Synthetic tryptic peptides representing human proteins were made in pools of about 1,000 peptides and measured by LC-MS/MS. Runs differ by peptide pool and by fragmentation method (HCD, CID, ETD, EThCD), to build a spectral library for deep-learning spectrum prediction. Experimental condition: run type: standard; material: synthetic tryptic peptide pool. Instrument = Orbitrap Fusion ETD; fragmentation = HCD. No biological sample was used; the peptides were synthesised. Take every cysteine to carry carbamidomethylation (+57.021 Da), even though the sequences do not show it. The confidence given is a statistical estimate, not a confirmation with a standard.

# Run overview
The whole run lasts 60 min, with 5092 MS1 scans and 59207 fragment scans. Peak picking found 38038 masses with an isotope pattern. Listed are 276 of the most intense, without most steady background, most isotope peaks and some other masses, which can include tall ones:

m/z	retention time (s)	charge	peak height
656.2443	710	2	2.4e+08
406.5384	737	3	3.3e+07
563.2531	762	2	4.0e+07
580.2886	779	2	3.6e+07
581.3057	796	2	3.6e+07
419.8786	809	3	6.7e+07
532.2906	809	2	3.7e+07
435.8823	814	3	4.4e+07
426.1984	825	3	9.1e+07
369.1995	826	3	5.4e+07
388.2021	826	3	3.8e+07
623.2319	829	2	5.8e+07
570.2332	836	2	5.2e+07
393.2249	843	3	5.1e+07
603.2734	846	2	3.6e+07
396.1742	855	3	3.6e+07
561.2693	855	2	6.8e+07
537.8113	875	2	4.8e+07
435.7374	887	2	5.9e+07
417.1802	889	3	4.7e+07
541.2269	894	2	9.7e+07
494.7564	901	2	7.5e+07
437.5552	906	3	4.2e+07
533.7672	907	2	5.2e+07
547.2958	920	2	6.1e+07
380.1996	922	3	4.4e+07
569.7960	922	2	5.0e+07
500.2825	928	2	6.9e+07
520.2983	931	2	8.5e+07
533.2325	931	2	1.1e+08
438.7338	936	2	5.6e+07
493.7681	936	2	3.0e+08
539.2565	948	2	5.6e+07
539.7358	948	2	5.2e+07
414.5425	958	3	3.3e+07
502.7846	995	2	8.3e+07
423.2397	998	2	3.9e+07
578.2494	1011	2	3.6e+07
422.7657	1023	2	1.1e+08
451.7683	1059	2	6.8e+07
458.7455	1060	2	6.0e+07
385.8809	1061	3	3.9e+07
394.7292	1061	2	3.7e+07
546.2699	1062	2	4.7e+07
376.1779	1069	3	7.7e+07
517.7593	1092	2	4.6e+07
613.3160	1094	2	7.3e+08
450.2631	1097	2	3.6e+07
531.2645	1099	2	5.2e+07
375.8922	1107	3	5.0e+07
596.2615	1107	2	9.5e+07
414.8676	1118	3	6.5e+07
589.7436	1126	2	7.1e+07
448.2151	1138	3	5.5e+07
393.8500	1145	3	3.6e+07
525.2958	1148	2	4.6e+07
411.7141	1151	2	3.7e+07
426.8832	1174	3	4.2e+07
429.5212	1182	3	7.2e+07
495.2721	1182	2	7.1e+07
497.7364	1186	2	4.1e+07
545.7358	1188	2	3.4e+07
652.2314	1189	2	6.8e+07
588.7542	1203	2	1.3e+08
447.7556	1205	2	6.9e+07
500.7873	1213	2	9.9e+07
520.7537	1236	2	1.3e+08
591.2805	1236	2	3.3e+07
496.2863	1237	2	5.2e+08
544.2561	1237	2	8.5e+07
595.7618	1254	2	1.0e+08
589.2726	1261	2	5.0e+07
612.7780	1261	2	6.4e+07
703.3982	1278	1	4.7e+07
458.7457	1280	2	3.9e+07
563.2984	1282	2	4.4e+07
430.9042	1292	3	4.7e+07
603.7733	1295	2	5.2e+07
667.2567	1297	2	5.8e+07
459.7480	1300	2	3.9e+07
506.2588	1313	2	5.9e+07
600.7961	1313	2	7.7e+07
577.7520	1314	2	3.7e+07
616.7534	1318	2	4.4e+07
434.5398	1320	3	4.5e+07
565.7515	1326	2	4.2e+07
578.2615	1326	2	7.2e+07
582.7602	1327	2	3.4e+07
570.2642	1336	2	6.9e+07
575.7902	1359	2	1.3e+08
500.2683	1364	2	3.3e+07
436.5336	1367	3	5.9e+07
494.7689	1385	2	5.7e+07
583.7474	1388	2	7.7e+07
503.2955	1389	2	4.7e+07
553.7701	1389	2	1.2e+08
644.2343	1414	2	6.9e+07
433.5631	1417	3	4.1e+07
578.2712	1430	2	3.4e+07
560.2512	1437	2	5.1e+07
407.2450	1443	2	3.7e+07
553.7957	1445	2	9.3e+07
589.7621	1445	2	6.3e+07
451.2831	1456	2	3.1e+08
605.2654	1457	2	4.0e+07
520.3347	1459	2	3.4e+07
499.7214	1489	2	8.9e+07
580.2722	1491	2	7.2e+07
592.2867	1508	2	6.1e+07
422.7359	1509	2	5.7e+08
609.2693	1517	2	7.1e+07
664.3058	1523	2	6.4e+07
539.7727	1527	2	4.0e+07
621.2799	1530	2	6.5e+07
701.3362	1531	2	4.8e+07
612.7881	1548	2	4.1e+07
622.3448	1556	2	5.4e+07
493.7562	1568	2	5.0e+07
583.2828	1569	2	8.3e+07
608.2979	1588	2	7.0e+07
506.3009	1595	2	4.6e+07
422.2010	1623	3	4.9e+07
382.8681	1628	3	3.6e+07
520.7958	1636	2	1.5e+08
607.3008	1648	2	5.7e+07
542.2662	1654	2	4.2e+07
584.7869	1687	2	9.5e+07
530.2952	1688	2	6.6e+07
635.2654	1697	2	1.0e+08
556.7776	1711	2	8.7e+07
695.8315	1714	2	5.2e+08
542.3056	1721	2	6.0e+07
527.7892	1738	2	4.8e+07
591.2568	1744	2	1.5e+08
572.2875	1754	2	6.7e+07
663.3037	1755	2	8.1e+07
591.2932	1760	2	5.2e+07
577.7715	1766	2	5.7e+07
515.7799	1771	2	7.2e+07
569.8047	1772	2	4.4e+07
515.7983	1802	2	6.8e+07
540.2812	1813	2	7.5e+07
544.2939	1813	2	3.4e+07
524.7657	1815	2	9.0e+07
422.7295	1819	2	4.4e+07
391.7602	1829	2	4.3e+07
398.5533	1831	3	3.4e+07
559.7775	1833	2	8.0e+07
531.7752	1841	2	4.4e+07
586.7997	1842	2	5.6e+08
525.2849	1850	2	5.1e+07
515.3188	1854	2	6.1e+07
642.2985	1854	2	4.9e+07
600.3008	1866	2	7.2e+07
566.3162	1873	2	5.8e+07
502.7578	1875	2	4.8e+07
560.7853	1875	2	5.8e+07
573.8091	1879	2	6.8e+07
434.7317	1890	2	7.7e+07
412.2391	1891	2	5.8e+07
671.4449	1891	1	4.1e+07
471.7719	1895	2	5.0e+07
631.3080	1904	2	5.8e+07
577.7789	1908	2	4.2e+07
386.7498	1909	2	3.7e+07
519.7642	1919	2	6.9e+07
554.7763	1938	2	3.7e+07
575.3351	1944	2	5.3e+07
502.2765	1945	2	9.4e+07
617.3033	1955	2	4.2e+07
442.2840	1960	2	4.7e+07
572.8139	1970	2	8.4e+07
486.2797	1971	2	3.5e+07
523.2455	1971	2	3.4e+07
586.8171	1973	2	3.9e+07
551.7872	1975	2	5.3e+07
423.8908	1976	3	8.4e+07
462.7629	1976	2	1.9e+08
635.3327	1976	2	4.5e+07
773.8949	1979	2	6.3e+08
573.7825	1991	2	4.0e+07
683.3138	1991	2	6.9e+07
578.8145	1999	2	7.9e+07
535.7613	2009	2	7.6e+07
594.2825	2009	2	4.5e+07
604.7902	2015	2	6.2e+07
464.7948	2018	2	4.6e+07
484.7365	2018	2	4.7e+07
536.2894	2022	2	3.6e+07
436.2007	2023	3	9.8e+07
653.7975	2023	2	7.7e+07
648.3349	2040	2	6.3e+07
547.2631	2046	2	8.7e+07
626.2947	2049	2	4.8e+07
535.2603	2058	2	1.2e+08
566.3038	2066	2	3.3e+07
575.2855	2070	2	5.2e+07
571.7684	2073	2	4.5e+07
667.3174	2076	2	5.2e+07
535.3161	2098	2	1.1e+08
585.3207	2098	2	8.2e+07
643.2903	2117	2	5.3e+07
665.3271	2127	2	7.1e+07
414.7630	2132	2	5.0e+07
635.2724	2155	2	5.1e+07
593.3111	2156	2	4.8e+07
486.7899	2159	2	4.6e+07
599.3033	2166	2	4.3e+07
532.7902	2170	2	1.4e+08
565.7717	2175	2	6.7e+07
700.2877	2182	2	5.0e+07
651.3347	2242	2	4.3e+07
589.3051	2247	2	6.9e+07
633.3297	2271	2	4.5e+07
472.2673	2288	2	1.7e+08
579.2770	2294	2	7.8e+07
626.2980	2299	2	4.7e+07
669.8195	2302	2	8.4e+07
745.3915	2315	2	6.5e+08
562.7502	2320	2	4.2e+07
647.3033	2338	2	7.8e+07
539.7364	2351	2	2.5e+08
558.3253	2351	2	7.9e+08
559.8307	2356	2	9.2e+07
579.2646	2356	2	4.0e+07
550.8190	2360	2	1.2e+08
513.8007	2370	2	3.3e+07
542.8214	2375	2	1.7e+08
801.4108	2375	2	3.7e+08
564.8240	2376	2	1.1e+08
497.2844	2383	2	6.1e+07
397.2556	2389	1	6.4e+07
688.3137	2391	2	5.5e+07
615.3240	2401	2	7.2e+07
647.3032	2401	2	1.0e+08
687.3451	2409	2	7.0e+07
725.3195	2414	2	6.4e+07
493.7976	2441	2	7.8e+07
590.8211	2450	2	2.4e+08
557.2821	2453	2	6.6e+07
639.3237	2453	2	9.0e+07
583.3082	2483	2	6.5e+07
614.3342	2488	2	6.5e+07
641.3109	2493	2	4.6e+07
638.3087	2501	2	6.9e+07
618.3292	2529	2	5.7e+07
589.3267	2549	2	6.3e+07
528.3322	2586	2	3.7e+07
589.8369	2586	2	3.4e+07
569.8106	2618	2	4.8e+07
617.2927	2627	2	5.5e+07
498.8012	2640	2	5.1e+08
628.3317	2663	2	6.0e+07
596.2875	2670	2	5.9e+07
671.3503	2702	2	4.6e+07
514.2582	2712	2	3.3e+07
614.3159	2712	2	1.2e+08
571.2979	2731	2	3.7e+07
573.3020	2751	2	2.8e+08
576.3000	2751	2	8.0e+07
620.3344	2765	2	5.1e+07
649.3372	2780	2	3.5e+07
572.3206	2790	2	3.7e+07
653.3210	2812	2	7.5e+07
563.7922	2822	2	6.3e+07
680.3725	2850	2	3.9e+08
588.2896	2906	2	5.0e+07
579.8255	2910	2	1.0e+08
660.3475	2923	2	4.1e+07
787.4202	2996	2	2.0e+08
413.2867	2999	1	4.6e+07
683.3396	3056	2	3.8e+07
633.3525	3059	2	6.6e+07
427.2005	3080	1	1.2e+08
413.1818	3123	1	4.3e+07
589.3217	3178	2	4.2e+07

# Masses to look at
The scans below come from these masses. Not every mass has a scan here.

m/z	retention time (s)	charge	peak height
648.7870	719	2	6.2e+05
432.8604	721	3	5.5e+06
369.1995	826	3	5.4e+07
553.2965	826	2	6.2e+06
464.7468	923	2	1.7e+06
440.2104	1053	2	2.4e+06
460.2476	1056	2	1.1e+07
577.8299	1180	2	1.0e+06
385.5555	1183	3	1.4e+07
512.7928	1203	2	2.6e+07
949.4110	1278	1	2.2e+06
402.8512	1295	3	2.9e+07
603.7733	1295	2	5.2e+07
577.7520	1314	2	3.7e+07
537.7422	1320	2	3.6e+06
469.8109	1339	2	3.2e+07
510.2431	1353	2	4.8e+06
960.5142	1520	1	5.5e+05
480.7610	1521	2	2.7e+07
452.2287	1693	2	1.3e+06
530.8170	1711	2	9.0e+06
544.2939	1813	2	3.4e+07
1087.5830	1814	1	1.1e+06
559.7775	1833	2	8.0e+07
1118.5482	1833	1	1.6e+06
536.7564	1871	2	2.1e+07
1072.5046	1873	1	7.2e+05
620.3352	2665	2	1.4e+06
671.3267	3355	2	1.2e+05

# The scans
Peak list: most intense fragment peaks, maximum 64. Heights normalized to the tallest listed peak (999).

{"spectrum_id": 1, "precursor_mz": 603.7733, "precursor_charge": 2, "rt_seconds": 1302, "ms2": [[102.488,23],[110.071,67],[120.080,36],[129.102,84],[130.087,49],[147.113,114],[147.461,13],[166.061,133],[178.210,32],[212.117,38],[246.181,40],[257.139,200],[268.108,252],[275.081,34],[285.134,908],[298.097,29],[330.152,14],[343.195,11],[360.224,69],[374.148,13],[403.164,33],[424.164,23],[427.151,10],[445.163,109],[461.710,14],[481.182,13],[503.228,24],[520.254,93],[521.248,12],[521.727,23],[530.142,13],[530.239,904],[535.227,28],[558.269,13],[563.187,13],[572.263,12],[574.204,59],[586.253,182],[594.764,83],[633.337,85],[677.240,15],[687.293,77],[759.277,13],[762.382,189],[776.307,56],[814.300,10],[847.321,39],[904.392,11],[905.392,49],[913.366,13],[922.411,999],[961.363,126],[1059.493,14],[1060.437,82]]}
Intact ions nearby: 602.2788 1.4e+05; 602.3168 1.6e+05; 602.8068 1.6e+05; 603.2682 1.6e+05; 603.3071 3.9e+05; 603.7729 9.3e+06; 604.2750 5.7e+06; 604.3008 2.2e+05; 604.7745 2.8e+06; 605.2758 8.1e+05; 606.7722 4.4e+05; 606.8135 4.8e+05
Interpretation: FHCEICNVK, firm, 99%
Peak labels:
* 147.113 = y1
* 246.181 = y2
* 360.224 = y3
* 520.254 = y4
* 633.337 = y5
* 762.382 = y6
* 922.411 = y7
* 461.710 = y7^2
* 530.239 = y8^2
* 285.134 = b2
* 445.163 = b3
* 574.204 = b4
* 687.293 = b5
* 847.321 = b6
* 424.164 = b6^2
* 961.363 = b7
* 481.182 = b7^2
* 1060.437 = b8
* 129.102 = y1-H2O
* 130.087 = y1-NH3
* 343.195 = y3-NH3
* 503.228 = y4-NH3
* 904.392 = y7-H2O
* 905.392 = y7-NH3
* 427.151 = b3-H2O
* 257.139 = a2
* 594.764 = prec-H2O^2
* 275.081 = int(CN)
* 298.097 = int(HC)
* 374.148 = int(CNV)
* 403.164 = int(CEI)
* 563.187 = int(CEIC)
* 110.071 = H immonium
* 120.080 = F immonium

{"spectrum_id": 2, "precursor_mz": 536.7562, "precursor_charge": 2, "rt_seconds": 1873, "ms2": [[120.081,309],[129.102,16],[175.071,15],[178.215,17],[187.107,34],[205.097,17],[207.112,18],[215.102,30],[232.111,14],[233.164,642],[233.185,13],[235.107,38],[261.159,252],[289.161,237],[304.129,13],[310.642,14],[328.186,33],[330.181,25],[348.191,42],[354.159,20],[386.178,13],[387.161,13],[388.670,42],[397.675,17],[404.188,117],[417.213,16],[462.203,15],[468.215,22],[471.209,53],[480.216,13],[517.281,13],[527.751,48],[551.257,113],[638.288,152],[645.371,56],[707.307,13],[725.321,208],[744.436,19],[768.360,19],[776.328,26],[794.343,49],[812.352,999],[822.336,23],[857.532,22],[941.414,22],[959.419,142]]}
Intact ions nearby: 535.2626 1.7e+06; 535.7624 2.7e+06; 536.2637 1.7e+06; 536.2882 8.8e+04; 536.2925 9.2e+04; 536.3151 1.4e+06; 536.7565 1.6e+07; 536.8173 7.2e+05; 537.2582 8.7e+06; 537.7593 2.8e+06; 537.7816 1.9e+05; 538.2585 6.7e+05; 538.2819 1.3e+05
Interpretation: LFSSSFN[Deamidated]GGR, firm, 99%
Peak labels:
* 289.161 = y3
* 404.188 = y4
* 551.257 = y5
* 638.288 = y6
* 725.321 = y7
* 812.352 = y8
* 959.419 = y9
* 480.216 = y9^2
* 261.159 = b2
* 348.191 = b3
* 386.178 = y4-H2O
* 387.161 = y4-NH3
* 310.642 = y6-H2O^2
* 707.307 = y7-H2O
* 354.159 = y7-H2O^2
* 794.343 = y8-H2O
* 397.675 = y8-H2O^2
* 941.414 = y9-H2O
* 471.209 = y9-H2O^2
* 330.181 = b3-H2O
* 417.213 = b4-H2O
* 233.164 = a2
* 527.751 = prec-H2O^2
* 175.071 = int(SS)
* 207.112 = int(FS-CO)
* 235.107 = int(FS)
* 120.081 = F immonium

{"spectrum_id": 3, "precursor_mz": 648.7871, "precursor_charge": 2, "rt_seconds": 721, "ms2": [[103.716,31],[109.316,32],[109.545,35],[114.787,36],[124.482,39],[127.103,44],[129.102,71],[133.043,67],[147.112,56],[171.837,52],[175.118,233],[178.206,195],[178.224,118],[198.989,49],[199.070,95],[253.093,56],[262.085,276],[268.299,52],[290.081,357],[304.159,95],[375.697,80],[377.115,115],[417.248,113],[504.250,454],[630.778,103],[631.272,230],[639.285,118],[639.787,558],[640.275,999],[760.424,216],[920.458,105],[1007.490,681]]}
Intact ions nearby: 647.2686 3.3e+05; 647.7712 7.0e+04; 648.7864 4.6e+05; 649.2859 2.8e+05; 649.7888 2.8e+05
Interpretation: CESCSQKLER, firm, 99%
Peak labels:
* 175.118 = y1
* 304.159 = y2
* 417.248 = y3
* 760.424 = y6
* 920.458 = y7
* 1007.490 = y8
* 504.250 = y8^2
* 290.081 = b2
* 377.115 = b3
* 133.043 = a1
* 262.085 = a2
* 639.787 = prec-H2O^2
* 640.275 = prec-NH3^2

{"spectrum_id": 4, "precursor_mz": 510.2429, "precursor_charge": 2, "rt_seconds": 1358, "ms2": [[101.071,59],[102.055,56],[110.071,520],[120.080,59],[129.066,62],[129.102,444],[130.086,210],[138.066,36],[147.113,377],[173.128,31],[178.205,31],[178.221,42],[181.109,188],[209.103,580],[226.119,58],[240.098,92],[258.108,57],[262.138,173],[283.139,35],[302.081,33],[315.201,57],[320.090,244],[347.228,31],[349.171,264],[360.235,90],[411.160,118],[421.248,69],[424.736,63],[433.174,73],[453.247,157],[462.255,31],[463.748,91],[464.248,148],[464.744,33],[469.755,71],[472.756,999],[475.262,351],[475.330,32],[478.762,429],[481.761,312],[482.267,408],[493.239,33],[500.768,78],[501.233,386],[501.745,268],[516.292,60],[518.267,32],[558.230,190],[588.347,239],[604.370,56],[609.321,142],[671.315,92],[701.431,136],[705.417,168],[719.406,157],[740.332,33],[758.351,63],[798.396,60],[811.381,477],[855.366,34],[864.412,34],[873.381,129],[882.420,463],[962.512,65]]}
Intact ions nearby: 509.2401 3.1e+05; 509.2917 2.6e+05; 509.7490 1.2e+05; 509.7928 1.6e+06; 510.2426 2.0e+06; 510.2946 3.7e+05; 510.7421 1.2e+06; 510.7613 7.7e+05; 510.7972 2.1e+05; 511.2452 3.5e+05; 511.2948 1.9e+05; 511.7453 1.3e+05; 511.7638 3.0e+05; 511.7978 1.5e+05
Interpretation: no confident match

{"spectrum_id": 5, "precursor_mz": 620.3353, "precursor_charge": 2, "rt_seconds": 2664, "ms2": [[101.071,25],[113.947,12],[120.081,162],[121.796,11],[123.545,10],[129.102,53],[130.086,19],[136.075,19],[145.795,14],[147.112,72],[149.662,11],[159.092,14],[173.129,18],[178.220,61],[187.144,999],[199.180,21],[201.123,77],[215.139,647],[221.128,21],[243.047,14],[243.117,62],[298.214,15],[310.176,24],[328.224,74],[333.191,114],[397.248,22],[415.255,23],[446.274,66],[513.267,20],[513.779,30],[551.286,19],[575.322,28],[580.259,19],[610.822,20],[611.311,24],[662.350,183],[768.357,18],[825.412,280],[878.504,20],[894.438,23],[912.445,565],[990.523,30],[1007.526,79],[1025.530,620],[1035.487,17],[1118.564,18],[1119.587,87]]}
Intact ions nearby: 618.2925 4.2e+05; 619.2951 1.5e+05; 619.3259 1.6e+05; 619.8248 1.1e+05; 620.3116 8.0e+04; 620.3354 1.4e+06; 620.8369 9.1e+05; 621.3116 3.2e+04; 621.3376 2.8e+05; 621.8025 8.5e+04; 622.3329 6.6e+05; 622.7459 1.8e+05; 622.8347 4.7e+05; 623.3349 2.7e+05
Interpretation: TLLSYSELWK, firm, 99%
Peak labels:
* 147.112 = y1
* 333.191 = y2
* 446.274 = y3
* 575.322 = y4
* 662.350 = y5
* 825.412 = y6
* 912.445 = y7
* 1025.530 = y8
* 513.267 = y8^2
* 215.139 = b2
* 328.224 = b3
* 415.255 = b4
* 129.102 = y1-H2O
* 130.086 = y1-NH3
* 894.438 = y7-H2O
* 1007.526 = y8-H2O
* 397.248 = b4-H2O
* 187.144 = a2
* 173.129 = int(LS-CO)
* 201.123 = int(LS)
* 136.075 = Y immonium
* 159.092 = W immonium

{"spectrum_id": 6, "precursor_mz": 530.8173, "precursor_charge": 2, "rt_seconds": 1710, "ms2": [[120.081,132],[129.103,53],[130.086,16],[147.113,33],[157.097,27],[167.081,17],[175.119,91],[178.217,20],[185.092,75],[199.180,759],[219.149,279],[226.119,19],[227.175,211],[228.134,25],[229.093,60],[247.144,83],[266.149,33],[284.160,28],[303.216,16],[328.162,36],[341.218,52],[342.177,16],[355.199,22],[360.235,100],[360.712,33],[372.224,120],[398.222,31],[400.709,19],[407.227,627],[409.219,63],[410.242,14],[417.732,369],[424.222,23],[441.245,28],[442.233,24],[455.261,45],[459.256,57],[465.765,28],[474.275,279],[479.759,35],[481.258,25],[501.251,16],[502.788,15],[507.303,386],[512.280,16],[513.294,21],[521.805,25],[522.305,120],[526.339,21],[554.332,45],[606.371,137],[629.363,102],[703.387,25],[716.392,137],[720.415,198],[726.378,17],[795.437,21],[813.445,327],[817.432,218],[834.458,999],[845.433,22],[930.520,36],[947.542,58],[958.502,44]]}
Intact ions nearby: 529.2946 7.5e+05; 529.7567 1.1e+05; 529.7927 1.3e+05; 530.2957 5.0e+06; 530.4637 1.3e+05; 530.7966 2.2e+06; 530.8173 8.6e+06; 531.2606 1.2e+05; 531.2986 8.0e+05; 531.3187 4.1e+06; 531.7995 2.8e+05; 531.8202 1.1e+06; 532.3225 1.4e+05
Interpretation: LINNVFGKR, firm, 99%
Peak labels:
* 175.119 = y1
* 303.216 = y2
* 360.235 = y3
* 507.303 = y4
* 606.371 = y5
* 720.415 = y6
* 360.712 = y6^2
* 834.458 = y7
* 417.732 = y7^2
* 947.542 = y8
* 474.275 = y8^2
* 227.175 = b2
* 341.218 = b3
* 455.261 = b4
* 554.332 = b5
* 703.387 = y6-NH3
* 817.432 = y7-NH3
* 409.219 = y7-NH3^2
* 930.520 = y8-NH3
* 465.765 = y8-NH3^2
* 199.180 = a2
* 526.339 = a5
* 522.305 = prec-NH3^2
* 228.134 = int(IN)
* 229.093 = int(NN)
* 328.162 = int(NNV)
* 342.177 = int(INN)
* 441.245 = int(INNV)
* 120.081 = F immonium
Likely also present: VFPSVASPQK/2 at m/z 530.30, with y1 147.113, b2 247.144, y3 372.224, y4 459.256, y6 629.363, y7 716.392, y8 813.445

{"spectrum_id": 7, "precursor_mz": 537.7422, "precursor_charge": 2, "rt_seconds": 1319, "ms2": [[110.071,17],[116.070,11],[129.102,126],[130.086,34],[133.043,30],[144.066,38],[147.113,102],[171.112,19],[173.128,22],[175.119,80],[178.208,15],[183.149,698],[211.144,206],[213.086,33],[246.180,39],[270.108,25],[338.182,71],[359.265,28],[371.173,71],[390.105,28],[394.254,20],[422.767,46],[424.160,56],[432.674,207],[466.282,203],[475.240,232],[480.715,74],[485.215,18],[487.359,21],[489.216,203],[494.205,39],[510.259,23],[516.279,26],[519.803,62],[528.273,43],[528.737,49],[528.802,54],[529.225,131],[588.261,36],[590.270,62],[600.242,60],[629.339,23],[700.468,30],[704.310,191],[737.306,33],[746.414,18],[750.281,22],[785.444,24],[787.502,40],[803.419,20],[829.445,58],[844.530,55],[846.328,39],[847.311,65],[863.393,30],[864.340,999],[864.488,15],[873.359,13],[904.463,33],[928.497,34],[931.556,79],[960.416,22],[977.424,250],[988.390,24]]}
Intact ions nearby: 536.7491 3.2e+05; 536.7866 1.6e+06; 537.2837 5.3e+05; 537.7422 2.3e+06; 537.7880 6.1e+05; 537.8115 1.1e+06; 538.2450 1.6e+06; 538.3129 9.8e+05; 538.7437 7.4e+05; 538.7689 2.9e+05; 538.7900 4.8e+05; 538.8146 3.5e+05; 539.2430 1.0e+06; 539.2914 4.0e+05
Interpretation: PICNDHYR, firm, 99%
Peak labels:
* 175.119 = y1
* 338.182 = y2
* 475.240 = y3
* 590.270 = y4
* 704.310 = y5
* 864.340 = y6
* 432.674 = y6^2
* 977.424 = y7
* 489.216 = y7^2
* 211.144 = b2
* 371.173 = b3
* 485.215 = b4
* 600.242 = b5
* 737.306 = b6
* 846.328 = y6-H2O
* 847.311 = y6-NH3
* 424.160 = y6-NH3^2
* 183.149 = a2
* 528.737 = prec-H2O^2
* 529.225 = prec-NH3^2
* 390.105 = int(CND)
* 110.071 = H immonium
* 133.043 = C(cam) immonium

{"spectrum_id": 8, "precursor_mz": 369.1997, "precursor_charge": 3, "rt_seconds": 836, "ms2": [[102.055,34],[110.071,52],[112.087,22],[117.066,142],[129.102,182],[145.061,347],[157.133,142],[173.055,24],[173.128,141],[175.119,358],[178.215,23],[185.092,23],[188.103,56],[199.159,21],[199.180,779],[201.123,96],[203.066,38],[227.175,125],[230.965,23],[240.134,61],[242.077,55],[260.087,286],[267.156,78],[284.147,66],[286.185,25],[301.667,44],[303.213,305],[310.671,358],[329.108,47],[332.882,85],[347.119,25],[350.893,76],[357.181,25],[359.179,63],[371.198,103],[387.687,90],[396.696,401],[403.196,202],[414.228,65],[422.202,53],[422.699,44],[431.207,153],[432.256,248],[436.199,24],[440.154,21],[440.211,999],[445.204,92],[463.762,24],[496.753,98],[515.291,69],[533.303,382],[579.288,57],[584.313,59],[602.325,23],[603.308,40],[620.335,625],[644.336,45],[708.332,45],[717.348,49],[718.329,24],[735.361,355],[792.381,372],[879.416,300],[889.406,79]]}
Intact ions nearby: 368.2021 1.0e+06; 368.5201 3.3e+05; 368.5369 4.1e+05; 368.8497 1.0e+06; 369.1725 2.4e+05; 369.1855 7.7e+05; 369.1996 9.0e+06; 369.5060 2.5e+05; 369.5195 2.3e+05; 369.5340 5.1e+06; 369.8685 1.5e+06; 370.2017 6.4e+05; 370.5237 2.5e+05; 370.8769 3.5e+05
Interpretation: LLSGDSTEKR, firm, 99%
Peak labels:
* 175.119 = y1
* 303.213 = y2
* 432.256 = y3
* 533.303 = y4
* 267.156 = y4^2
* 620.335 = y5
* 310.671 = y5^2
* 735.361 = y6
* 792.381 = y7
* 396.696 = y7^2
* 879.416 = y8
* 440.211 = y8^2
* 496.753 = y9^2
* 227.175 = b2
* 286.185 = y2-NH3
* 515.291 = y4-H2O
* 602.325 = y5-H2O
* 603.308 = y5-NH3
* 301.667 = y5-H2O^2
* 717.348 = y6-H2O
* 718.329 = y6-NH3
* 359.179 = y6-H2O^2
* 387.687 = y7-H2O^2
* 431.207 = y8-H2O^2
* 199.180 = a2
* 117.066 = int(SG-CO)
* 145.061 = int(SG)
* 173.055 = int(GD)
* 173.128 = int(LS-CO)
* 201.123 = int(LS)
* 203.066 = int(DS)
* 242.077 = int(SGD-H2O)
* 260.087 = int(SGD)
* 347.119 = int(SGDS)
* 102.055 = E immonium
* 112.087 = R-NH3 immonium

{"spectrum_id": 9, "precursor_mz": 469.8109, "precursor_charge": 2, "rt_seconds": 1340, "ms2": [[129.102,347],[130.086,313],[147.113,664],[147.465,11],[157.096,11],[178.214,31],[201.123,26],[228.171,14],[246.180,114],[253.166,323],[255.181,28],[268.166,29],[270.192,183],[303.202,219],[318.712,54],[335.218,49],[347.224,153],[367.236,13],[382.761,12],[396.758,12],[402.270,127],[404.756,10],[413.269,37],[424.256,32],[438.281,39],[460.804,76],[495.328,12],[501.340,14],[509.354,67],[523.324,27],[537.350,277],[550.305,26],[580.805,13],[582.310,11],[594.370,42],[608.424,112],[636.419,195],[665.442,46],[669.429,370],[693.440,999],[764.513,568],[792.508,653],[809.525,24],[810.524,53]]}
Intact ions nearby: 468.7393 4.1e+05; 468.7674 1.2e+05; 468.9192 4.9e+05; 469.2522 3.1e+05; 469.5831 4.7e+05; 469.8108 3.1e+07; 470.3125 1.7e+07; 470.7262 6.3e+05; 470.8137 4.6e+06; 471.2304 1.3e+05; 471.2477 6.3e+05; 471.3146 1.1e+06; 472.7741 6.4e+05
Interpretation: LRPAVVGVK, firm, 99%
Peak labels:
* 147.113 = y1
* 246.180 = y2
* 303.202 = y3
* 402.270 = y4
* 501.340 = y5
* 669.429 = y7
* 335.218 = y7^2
* 413.269 = y8^2
* 270.192 = b2
* 438.281 = b4
* 537.350 = b5
* 636.419 = b6
* 318.712 = b6^2
* 693.440 = b7
* 347.224 = b7^2
* 792.508 = b8
* 396.758 = b8^2
* 129.102 = y1-H2O
* 130.086 = y1-NH3
* 228.171 = y2-H2O
* 404.756 = y8-NH3^2
* 253.166 = b2-NH3
* 509.354 = a5
* 608.424 = a6
* 665.442 = a7
* 764.513 = a8
* 460.804 = prec-H2O^2
* 157.096 = int(VG)
* 268.166 = int(PAV)
* 367.236 = int(PAVV)
* 424.256 = int(PAVVG)
* 523.324 = int(PAVVGV)

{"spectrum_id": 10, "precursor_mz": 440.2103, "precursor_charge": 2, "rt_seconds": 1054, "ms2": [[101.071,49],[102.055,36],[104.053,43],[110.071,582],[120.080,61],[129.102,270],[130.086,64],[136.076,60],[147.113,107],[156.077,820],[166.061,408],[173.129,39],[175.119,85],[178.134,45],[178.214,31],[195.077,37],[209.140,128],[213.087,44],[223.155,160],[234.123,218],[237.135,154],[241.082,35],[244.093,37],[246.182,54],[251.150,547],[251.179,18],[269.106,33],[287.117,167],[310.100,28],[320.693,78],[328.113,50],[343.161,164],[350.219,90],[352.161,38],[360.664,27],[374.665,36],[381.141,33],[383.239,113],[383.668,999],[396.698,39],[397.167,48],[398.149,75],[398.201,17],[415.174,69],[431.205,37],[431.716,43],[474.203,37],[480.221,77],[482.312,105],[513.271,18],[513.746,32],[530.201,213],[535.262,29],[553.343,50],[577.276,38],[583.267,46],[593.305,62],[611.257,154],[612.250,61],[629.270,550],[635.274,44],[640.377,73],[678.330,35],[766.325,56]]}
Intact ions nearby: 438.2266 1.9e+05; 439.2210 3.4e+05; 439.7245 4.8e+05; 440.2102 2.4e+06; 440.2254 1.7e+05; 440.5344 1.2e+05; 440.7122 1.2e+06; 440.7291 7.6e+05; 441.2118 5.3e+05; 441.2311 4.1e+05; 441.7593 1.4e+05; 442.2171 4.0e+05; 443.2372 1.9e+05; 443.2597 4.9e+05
Interpretation: IHVDQMH, firm, 99%
Peak labels:
* 156.077 = y1
* 287.117 = y2
* 415.174 = y3
* 530.201 = y4
* 629.270 = y5
* 766.325 = y6
* 383.668 = y6^2
* 251.150 = b2
* 350.219 = b3
* 593.305 = b5
* 269.106 = y2-H2O
* 397.167 = y3-H2O
* 398.149 = y3-NH3
* 611.257 = y5-H2O
* 612.250 = y5-NH3
* 374.665 = y6-H2O^2
* 223.155 = a2
* 431.205 = prec-H2O^2
* 209.140 = int(HV-CO)
* 237.135 = int(HV)
* 244.093 = int(DQ)
* 343.161 = int(VDQ)
* 352.161 = int(HVD)
* 474.203 = int(VDQM)
* 480.221 = int(HVDQ)
* 101.071 = Q immonium
* 104.053 = M immonium
* 110.071 = H immonium

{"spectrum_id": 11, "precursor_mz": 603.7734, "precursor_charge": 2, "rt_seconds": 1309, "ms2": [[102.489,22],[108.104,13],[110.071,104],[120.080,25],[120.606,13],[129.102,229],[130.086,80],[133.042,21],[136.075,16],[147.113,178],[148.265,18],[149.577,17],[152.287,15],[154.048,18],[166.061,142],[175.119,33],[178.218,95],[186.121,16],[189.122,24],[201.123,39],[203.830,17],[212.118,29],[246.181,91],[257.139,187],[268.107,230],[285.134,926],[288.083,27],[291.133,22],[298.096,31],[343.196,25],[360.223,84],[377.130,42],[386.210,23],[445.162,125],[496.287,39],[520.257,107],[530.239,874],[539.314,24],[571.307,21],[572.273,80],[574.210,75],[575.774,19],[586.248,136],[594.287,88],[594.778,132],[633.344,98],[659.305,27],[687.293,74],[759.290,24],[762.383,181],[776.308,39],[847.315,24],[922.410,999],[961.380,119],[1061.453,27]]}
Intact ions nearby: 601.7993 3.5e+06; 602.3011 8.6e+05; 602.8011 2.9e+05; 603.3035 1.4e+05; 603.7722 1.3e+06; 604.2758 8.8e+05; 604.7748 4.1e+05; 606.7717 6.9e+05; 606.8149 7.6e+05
The same precursor as scan 1 and at about the same time. Shared peaks include that scan's y1, y2, y3, y4, y5, y6, y7 and y8^2.
Interpretation: FHCEICNVK, firm, 99%
Peak labels:
* 147.113 = y1
* 246.181 = y2
* 360.223 = y3
* 520.257 = y4
* 633.344 = y5
* 762.383 = y6
* 922.410 = y7
* 530.239 = y8^2
* 285.134 = b2
* 445.162 = b3
* 574.210 = b4
* 687.293 = b5
* 847.315 = b6
* 961.380 = b7
* 129.102 = y1-H2O
* 130.086 = y1-NH3
* 343.196 = y3-NH3
* 257.139 = a2
* 659.305 = a5
* 298.096 = int(HC)
* 110.071 = H immonium
* 120.080 = F immonium
* 133.042 = C(cam) immonium

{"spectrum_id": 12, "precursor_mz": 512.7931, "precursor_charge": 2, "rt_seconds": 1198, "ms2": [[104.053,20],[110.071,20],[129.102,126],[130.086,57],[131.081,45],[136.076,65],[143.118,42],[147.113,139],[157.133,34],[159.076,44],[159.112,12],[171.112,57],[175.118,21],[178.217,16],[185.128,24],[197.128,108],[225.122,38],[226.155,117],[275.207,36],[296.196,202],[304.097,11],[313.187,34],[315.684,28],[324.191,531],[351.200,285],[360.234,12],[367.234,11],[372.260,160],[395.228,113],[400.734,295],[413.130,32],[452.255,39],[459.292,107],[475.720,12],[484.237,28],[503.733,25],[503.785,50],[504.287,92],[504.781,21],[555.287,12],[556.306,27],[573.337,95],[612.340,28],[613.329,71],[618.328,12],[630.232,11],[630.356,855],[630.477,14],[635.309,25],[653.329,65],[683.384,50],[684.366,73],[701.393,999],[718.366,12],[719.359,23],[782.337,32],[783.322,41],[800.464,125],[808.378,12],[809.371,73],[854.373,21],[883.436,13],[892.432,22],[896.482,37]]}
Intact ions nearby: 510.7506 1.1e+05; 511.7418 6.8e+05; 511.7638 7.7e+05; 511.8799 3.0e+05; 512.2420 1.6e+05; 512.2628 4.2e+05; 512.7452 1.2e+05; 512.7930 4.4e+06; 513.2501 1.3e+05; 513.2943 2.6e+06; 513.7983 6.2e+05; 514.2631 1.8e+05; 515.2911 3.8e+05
Interpretation: [Gln->pyro-Glu]-QLVAGNSPKK, firm, 99%
Peak labels:
* 147.113 = y1
* 275.207 = y2
* 372.260 = y3
* 459.292 = y4
* 573.337 = y5
* 630.356 = y6
* 315.684 = y6^2
* 701.393 = y7
* 351.200 = y7^2
* 800.464 = y8
* 400.734 = y8^2
* 225.122 = b2
* 324.191 = b3
* 395.228 = b4
* 452.255 = b5
* 653.329 = b7
* 129.102 = y1-H2O
* 130.086 = y1-NH3
* 556.306 = y5-NH3
* 612.340 = y6-H2O
* 613.329 = y6-NH3
* 683.384 = y7-H2O
* 684.366 = y7-NH3
* 635.309 = b7-H2O
* 197.128 = a2
* 296.196 = a3
* 367.234 = a4
* 503.785 = prec-H2O^2
* 143.118 = int(VA-CO)
* 171.112 = int(VA)
* 226.155 = int(PK)
* 313.187 = int(SPK)

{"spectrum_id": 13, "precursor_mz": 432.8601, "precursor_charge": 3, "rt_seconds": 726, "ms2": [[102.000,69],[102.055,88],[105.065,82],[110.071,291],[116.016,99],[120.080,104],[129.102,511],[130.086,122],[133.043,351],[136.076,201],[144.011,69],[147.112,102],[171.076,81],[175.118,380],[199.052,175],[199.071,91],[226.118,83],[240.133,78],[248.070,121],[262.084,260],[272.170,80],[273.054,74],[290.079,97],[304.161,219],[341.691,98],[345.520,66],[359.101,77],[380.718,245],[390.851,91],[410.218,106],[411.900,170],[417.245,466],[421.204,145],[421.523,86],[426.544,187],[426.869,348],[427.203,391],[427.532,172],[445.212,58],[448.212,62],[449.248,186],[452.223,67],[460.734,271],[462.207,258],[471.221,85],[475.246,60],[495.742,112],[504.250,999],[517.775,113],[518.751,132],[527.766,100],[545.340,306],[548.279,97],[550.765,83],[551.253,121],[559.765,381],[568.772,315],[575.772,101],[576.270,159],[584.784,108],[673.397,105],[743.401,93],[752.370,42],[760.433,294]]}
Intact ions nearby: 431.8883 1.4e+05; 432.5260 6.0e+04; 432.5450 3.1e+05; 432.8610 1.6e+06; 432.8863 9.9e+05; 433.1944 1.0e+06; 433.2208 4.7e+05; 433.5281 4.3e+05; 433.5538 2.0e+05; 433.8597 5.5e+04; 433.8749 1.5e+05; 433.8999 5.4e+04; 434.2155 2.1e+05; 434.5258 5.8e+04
Same neutral mass as scan 3, in a different charge state and at about the same time. The peaks in common include that scan's b2, y1, y2, y3, y6 and y8^2.
Interpretation: CESCSQKLER, firm, 99%
Peak labels:
* 175.118 = y1
* 304.161 = y2
* 417.245 = y3
* 545.340 = y4
* 673.397 = y5
* 760.433 = y6
* 380.718 = y6^2
* 460.734 = y7^2
* 504.250 = y8^2
* 568.772 = y9^2
* 290.079 = b2
* 743.401 = y6-NH3
* 452.223 = y7-NH3^2
* 559.765 = y9-H2O^2
* 359.101 = b3-H2O
* 133.043 = a1
* 262.084 = a2
* 248.070 = int(SC)
* 102.055 = E immonium

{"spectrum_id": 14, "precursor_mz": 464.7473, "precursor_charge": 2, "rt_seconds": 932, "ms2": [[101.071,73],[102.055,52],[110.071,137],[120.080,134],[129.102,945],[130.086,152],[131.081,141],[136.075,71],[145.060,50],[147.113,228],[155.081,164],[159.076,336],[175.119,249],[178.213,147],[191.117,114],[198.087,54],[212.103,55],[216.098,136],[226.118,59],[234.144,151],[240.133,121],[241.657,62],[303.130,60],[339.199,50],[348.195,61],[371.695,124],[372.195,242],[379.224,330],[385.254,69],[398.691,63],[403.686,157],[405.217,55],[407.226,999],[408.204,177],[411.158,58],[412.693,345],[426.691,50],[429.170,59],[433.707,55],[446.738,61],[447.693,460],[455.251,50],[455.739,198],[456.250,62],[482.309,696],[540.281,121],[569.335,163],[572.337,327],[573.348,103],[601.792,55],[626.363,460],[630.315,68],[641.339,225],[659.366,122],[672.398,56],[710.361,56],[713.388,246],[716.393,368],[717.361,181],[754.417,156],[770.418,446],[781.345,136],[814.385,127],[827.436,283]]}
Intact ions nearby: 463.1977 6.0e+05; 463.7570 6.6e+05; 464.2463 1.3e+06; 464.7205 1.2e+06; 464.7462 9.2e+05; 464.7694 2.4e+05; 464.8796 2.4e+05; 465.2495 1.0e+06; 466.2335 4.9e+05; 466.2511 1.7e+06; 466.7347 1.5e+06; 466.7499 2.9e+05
Interpretation: TGGSGSPPLR, firm, 99%
Peak labels:
* 175.119 = y1
* 385.254 = y3
* 482.309 = y4
* 569.335 = y5
* 626.363 = y6
* 713.388 = y7
* 770.418 = y8
* 827.436 = y9
* 159.076 = b2
* 216.098 = b3
* 303.130 = b4
* 348.195 = y7-H2O^2
* 405.217 = y9-H2O^2
* 198.087 = b3-H2O
* 429.170 = b6-H2O
* 131.081 = a2
* 455.739 = prec-H2O^2

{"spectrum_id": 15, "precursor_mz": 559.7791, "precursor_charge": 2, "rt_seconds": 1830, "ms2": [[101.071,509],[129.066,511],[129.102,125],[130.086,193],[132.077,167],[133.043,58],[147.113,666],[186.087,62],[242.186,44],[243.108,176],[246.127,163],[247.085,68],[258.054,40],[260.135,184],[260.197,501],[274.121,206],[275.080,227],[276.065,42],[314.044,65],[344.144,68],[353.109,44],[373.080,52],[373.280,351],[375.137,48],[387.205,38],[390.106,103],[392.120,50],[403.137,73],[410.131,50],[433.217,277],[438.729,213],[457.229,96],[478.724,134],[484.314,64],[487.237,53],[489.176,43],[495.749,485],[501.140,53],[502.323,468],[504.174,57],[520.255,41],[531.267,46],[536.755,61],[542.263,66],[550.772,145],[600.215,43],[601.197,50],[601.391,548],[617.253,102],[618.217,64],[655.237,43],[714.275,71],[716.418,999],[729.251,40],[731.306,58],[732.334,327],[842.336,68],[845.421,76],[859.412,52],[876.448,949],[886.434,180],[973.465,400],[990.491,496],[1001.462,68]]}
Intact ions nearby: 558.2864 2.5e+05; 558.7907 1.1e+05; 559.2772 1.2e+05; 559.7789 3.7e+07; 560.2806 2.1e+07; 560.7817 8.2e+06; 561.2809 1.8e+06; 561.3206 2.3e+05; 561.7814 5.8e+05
Interpretation: GANCDVELLK, firm, 99%
Peak labels:
* 147.113 = y1
* 260.197 = y2
* 373.280 = y3
* 502.323 = y4
* 601.391 = y5
* 716.418 = y6
* 876.448 = y7
* 438.729 = y7^2
* 990.491 = y8
* 495.749 = y8^2
* 531.267 = y9^2
* 129.066 = b2
* 243.108 = b3
* 403.137 = b4
* 129.102 = y1-H2O
* 130.086 = y1-NH3
* 242.186 = y2-H2O
* 484.314 = y4-H2O
* 973.465 = y8-NH3
* 487.237 = y8-NH3^2
* 501.140 = b5-NH3
* 729.251 = b7-NH3
* 842.336 = b8-NH3
* 101.071 = a2
* 550.772 = prec-H2O^2
* 186.087 = int(AN)
* 247.085 = int(NC-CO)
* 275.080 = int(NC)
* 276.065 = int(CD)
* 344.144 = int(DVE)
* 375.137 = int(CDV)
* 390.106 = int(NCD)
* 457.229 = int(DVEL)
* 489.176 = int(NCDV)
* 504.174 = int(CDVE)
* 133.043 = C(cam) immonium

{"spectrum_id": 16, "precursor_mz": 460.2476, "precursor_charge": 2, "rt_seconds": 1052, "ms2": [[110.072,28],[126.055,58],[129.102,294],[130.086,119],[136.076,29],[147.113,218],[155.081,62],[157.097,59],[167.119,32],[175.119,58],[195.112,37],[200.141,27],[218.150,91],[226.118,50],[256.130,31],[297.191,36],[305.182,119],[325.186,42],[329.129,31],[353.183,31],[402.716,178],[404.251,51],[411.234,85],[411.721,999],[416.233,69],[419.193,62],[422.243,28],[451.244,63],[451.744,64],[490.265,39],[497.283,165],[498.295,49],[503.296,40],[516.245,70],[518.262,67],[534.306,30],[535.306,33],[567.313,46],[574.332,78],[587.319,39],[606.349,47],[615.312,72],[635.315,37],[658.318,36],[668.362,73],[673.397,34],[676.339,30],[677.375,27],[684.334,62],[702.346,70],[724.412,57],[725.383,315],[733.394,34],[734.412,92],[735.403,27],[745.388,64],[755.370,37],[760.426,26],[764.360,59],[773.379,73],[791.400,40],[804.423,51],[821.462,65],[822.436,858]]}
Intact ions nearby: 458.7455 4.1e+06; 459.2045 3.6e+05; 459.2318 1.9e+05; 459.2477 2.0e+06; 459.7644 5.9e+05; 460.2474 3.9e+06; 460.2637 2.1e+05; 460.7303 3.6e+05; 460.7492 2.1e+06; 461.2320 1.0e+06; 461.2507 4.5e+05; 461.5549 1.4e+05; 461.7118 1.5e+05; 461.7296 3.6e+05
Interpretation: PPGTYVSAK, firm, 99%
Peak labels:
* 147.113 = y1
* 218.150 = y2
* 305.182 = y3
* 404.251 = y4
* 567.313 = y5
* 668.362 = y6
* 725.383 = y7
* 822.436 = y8
* 411.721 = y8^2
* 195.112 = b2
* 353.183 = b4
* 516.245 = b5
* 615.312 = b6
* 702.346 = b7
* 773.379 = b8
* 129.102 = y1-H2O
* 130.086 = y1-NH3
* 200.141 = y2-H2O
* 804.423 = y8-H2O
* 402.716 = y8-H2O^2
* 684.334 = b7-H2O
* 755.370 = b8-H2O
* 167.119 = a2
* 325.186 = a4
* 587.319 = a6
* 745.388 = a8
* 451.244 = prec-H2O^2
* 155.081 = int(PG)
* 256.130 = int(PGT)
* 419.193 = int(PGTY)
* 518.262 = int(PGTYV)
* 136.076 = Y immonium
* 451.744 = prec-H2O^2 isotope

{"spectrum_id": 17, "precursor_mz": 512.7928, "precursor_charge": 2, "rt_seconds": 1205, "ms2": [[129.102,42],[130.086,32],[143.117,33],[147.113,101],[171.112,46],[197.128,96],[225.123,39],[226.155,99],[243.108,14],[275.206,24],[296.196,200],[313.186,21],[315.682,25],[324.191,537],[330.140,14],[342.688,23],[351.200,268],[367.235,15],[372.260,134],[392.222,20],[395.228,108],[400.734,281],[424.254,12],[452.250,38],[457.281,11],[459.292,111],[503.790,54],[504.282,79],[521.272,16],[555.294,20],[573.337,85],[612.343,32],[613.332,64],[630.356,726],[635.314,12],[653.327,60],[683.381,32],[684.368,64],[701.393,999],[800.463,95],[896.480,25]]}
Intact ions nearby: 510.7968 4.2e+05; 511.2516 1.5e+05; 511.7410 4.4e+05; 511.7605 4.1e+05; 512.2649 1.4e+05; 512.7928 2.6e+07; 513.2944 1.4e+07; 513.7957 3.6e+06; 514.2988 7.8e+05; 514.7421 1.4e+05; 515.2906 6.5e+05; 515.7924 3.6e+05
The same precursor as scan 12 and at about the same time. The peaks in common include scan 12's y4, y5, y6, y6^2, y7, y7^2, y8 and y8^2.
Interpretation: [Gln->pyro-Glu]-QLVAGNSPKK, firm, 99%
Peak labels:
* 147.113 = y1
* 275.206 = y2
* 372.260 = y3
* 459.292 = y4
* 573.337 = y5
* 630.356 = y6
* 315.682 = y6^2
* 701.393 = y7
* 351.200 = y7^2
* 800.463 = y8
* 400.734 = y8^2
* 457.281 = y9^2
* 225.123 = b2
* 324.191 = b3
* 395.228 = b4
* 452.250 = b5
* 653.327 = b7
* 129.102 = y1-H2O
* 130.086 = y1-NH3
* 612.343 = y6-H2O
* 613.332 = y6-NH3
* 683.381 = y7-H2O
* 684.368 = y7-NH3
* 342.688 = y7-NH3^2
* 392.222 = y8-NH3^2
* 635.314 = b7-H2O
* 197.128 = a2
* 296.196 = a3
* 367.235 = a4
* 424.254 = a5
* 503.790 = prec-H2O^2
* 504.282 = prec-NH3^2
* 143.117 = int(VA-CO)
* 171.112 = int(VA)
* 226.155 = int(PK)
* 243.108 = int(AGN)
* 313.186 = int(SPK)
* 330.140 = int(AGNS)

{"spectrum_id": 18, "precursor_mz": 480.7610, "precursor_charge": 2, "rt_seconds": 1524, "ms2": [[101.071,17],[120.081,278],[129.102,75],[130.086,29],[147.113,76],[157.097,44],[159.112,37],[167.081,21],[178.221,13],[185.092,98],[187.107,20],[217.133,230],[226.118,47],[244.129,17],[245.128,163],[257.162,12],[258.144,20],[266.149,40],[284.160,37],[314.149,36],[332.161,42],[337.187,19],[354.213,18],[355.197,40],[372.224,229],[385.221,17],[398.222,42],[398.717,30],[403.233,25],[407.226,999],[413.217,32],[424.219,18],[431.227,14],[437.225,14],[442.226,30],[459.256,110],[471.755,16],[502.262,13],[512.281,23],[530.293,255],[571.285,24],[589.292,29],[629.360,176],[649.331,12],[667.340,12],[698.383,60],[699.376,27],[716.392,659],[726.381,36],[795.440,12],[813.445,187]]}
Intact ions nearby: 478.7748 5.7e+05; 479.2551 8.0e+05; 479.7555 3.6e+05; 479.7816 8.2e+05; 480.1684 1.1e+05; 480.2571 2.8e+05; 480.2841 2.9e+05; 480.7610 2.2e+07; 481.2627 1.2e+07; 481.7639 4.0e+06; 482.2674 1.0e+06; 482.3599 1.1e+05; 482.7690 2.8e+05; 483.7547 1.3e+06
Interpretation: FPSVASPQK, firm, 99%
Peak labels:
* 147.113 = y1
* 372.224 = y3
* 459.256 = y4
* 530.293 = y5
* 629.360 = y6
* 716.392 = y7
* 813.445 = y8
* 407.226 = y8^2
* 245.128 = b2
* 332.161 = b3
* 431.227 = b4
* 502.262 = b5
* 589.292 = b6
* 129.102 = y1-H2O
* 130.086 = y1-NH3
* 257.162 = y2-H2O
* 258.144 = y2-NH3
* 354.213 = y3-H2O
* 355.197 = y3-NH3
* 442.226 = y4-NH3
* 512.281 = y5-H2O
* 698.383 = y7-H2O
* 795.440 = y8-H2O
* 398.222 = y8-H2O^2
* 398.717 = y8-NH3^2
* 314.149 = b3-H2O
* 413.217 = b4-H2O
* 571.285 = b6-H2O
* 217.133 = a2
* 403.233 = a4
* 471.755 = prec-H2O^2
* 157.097 = int(PS-CO)
* 159.112 = int(SV-CO)
* 167.081 = int(PS-H2O)
* 185.092 = int(PS)
* 187.107 = int(SV)
* 226.118 = int(PQ)
* 266.149 = int(PSV-H2O)
* 284.160 = int(PSV)
* 101.071 = Q immonium
* 120.081 = F immonium
* 699.376 = y7-H2O isotope

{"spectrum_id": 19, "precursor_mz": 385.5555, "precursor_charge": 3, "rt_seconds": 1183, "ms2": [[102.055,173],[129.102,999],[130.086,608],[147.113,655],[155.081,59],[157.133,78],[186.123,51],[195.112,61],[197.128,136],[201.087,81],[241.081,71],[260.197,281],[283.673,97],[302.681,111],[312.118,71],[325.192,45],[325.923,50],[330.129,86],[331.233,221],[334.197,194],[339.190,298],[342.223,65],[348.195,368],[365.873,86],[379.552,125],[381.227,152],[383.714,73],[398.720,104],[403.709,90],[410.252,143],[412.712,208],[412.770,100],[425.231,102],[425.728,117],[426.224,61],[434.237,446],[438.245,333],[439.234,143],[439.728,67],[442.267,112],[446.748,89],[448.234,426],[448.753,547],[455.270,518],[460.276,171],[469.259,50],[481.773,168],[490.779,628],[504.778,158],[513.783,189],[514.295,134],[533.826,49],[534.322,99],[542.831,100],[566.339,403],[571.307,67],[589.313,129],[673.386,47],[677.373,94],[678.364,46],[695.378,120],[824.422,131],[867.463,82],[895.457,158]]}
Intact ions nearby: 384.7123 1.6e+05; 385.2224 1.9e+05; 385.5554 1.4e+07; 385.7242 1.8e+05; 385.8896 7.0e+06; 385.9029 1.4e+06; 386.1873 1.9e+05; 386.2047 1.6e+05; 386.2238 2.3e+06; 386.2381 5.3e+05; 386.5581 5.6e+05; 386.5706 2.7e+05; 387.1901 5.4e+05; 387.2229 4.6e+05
Interpretation: [Gln->pyro-Glu]-QLRGKEEALK, firm, 99%
Peak labels:
* 147.113 = y1
* 260.197 = y2
* 331.233 = y3
* 460.276 = y4
* 589.313 = y5
* 381.227 = b3
* 438.245 = b4
* 566.339 = b5
* 283.673 = b5^2
* 695.378 = b6
* 348.195 = b6^2
* 824.422 = b7
* 412.712 = b7^2
* 895.457 = b8
* 448.234 = b8^2
* 504.778 = b9^2
* 129.102 = y1-H2O
* 130.086 = y1-NH3
* 442.267 = y4-H2O
* 571.307 = y5-H2O
* 677.373 = b6-H2O
* 678.364 = b6-NH3
* 339.190 = b6-H2O^2
* 403.709 = b7-H2O^2
* 439.234 = b8-H2O^2
* 197.128 = a2
* 410.252 = a4
* 867.463 = a8
* 379.552 = prec-H2O^3
* 186.123 = int(GK)
* 201.087 = int(EA)
* 312.118 = int(EEA-H2O)
* 330.129 = int(EEA)
* 342.223 = int(RGK)
* 102.055 = E immonium
* 439.728 = b8-H2O^2 isotope

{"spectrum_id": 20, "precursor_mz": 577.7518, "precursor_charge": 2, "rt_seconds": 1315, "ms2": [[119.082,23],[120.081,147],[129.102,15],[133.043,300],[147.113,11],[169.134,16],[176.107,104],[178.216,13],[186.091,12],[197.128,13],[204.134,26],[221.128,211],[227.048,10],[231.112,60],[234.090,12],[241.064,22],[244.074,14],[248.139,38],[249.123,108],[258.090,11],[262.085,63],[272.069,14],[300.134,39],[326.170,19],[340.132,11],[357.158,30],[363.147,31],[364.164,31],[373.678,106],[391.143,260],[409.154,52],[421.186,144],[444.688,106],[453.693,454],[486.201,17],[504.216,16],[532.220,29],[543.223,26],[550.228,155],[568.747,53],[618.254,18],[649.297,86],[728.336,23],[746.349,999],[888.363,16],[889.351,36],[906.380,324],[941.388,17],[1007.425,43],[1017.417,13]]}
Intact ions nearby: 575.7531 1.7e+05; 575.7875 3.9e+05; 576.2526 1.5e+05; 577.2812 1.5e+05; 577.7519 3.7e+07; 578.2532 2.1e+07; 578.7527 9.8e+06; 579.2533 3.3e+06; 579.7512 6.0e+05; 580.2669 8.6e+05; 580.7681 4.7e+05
Interpretation: FTCPVEGCGK, firm, 99%
Peak labels:
* 147.113 = y1
* 204.134 = y2
* 364.164 = y3
* 421.186 = y4
* 550.228 = y5
* 649.297 = y6
* 746.349 = y7
* 373.678 = y7^2
* 906.380 = y8
* 453.693 = y8^2
* 1007.425 = y9
* 504.216 = y9^2
* 249.123 = b2
* 409.154 = b3
* 129.102 = y1-H2O
* 532.220 = y5-H2O
* 728.336 = y7-H2O
* 888.363 = y8-H2O
* 889.351 = y8-NH3
* 444.688 = y8-H2O^2
* 231.112 = b2-H2O
* 391.143 = b3-H2O
* 221.128 = a2
* 568.747 = prec-H2O^2
* 169.134 = int(PV-CO)
* 197.128 = int(PV)
* 234.090 = int(TC-CO)
* 244.074 = int(TC-H2O)
* 258.090 = int(CP)
* 262.085 = int(TC)
* 326.170 = int(PVE)
* 357.158 = int(CPV)
* 486.201 = int(CPVE)
* 543.223 = int(PVEGC)
* 120.081 = F immonium
* 133.043 = C(cam) immonium

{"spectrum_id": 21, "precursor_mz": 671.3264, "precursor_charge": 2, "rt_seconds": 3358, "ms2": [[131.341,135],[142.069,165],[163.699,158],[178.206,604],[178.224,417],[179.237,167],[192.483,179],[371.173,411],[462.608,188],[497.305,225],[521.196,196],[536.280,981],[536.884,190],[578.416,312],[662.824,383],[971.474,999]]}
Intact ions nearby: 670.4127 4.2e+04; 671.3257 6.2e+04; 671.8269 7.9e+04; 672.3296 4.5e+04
Interpretation: no confident match

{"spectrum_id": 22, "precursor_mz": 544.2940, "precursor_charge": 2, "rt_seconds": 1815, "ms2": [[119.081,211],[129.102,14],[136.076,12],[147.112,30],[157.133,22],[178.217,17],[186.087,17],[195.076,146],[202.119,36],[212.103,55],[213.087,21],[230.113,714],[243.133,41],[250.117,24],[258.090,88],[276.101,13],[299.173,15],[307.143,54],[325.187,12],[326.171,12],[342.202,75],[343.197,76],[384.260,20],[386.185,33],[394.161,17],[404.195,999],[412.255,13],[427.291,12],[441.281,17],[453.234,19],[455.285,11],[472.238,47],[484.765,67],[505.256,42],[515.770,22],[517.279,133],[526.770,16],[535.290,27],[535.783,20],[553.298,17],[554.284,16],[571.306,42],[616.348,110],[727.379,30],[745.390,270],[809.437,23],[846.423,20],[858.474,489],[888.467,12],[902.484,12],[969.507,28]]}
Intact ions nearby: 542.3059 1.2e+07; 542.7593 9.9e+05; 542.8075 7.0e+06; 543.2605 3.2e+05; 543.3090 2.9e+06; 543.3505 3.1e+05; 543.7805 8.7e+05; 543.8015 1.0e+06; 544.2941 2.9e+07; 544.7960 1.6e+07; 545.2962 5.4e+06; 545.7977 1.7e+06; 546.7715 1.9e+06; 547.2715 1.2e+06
Interpretation: TQIEVIPCK, firm, 99%
Peak labels:
* 147.112 = y1
* 307.143 = y2
* 404.195 = y3
* 517.279 = y4
* 616.348 = y5
* 745.390 = y6
* 858.474 = y7
* 230.113 = b2
* 343.197 = b3
* 472.238 = b4
* 571.306 = b5
* 129.102 = y1-H2O
* 386.185 = y3-H2O
* 727.379 = y6-H2O
* 969.507 = y8-NH3
* 484.765 = y8-H2O^2
* 212.103 = b2-H2O
* 213.087 = b2-NH3
* 325.187 = b3-H2O
* 326.171 = b3-NH3
* 553.298 = b5-H2O
* 554.284 = b5-NH3
* 202.119 = a2
* 535.290 = prec-H2O^2
* 535.783 = prec-NH3^2
* 243.133 = int(IE)
* 258.090 = int(PC)
* 342.202 = int(IEV)
* 455.285 = int(IEVI)

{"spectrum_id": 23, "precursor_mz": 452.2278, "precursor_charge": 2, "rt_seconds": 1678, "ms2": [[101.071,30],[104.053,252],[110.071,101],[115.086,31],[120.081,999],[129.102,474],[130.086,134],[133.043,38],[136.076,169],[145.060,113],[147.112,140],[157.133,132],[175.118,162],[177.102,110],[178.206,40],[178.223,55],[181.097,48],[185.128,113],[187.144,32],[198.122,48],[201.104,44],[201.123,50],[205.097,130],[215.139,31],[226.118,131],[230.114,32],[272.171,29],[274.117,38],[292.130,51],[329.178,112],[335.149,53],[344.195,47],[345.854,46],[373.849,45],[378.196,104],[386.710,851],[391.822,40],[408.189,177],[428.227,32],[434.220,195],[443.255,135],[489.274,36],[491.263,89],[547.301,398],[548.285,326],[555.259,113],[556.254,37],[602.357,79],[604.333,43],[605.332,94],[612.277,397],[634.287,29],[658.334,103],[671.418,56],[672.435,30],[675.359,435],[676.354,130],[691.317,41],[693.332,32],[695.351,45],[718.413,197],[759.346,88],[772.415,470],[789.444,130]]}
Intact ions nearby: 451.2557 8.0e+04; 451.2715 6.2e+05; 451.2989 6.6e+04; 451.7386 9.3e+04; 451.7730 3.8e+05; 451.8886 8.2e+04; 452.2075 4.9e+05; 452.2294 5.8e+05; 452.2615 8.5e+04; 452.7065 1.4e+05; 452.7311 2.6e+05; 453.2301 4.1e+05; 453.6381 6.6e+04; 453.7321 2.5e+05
Interpretation: not identified

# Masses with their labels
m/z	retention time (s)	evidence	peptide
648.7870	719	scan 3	CESCSQKLER
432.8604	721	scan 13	CESCSQKLER
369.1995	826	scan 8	LLSGDSTEKR
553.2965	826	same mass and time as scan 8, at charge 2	LLSGDSTEKR
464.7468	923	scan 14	TGGSGSPPLR
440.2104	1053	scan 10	IHVDQMH
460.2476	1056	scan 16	PPGTYVSAK
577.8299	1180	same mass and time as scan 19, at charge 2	[Gln->pyro-Glu]-QLRGKEEALK
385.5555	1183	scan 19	[Gln->pyro-Glu]-QLRGKEEALK
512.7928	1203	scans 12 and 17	[Gln->pyro-Glu]-QLVAGNSPKK
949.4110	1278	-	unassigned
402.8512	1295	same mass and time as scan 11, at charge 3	FHCEICNVK
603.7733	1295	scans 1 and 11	FHCEICNVK
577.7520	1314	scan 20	FTCPVEGCGK
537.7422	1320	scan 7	PICNDHYR
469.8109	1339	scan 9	LRPAVVGVK
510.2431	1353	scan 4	unassigned
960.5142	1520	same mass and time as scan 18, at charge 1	FPSVASPQK
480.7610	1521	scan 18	FPSVASPQK
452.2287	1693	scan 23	unassigned
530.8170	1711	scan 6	LINNVFGKR
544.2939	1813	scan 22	TQIEVIPCK
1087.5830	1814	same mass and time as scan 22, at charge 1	TQIEVIPCK
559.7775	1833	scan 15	GANCDVELLK
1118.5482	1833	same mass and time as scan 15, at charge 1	GANCDVELLK
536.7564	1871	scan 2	LFSSSFN[Deamidated]GGR
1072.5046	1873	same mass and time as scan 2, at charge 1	LFSSSFN[Deamidated]GGR
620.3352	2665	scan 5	TLLSYSELWK
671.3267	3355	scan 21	unassigned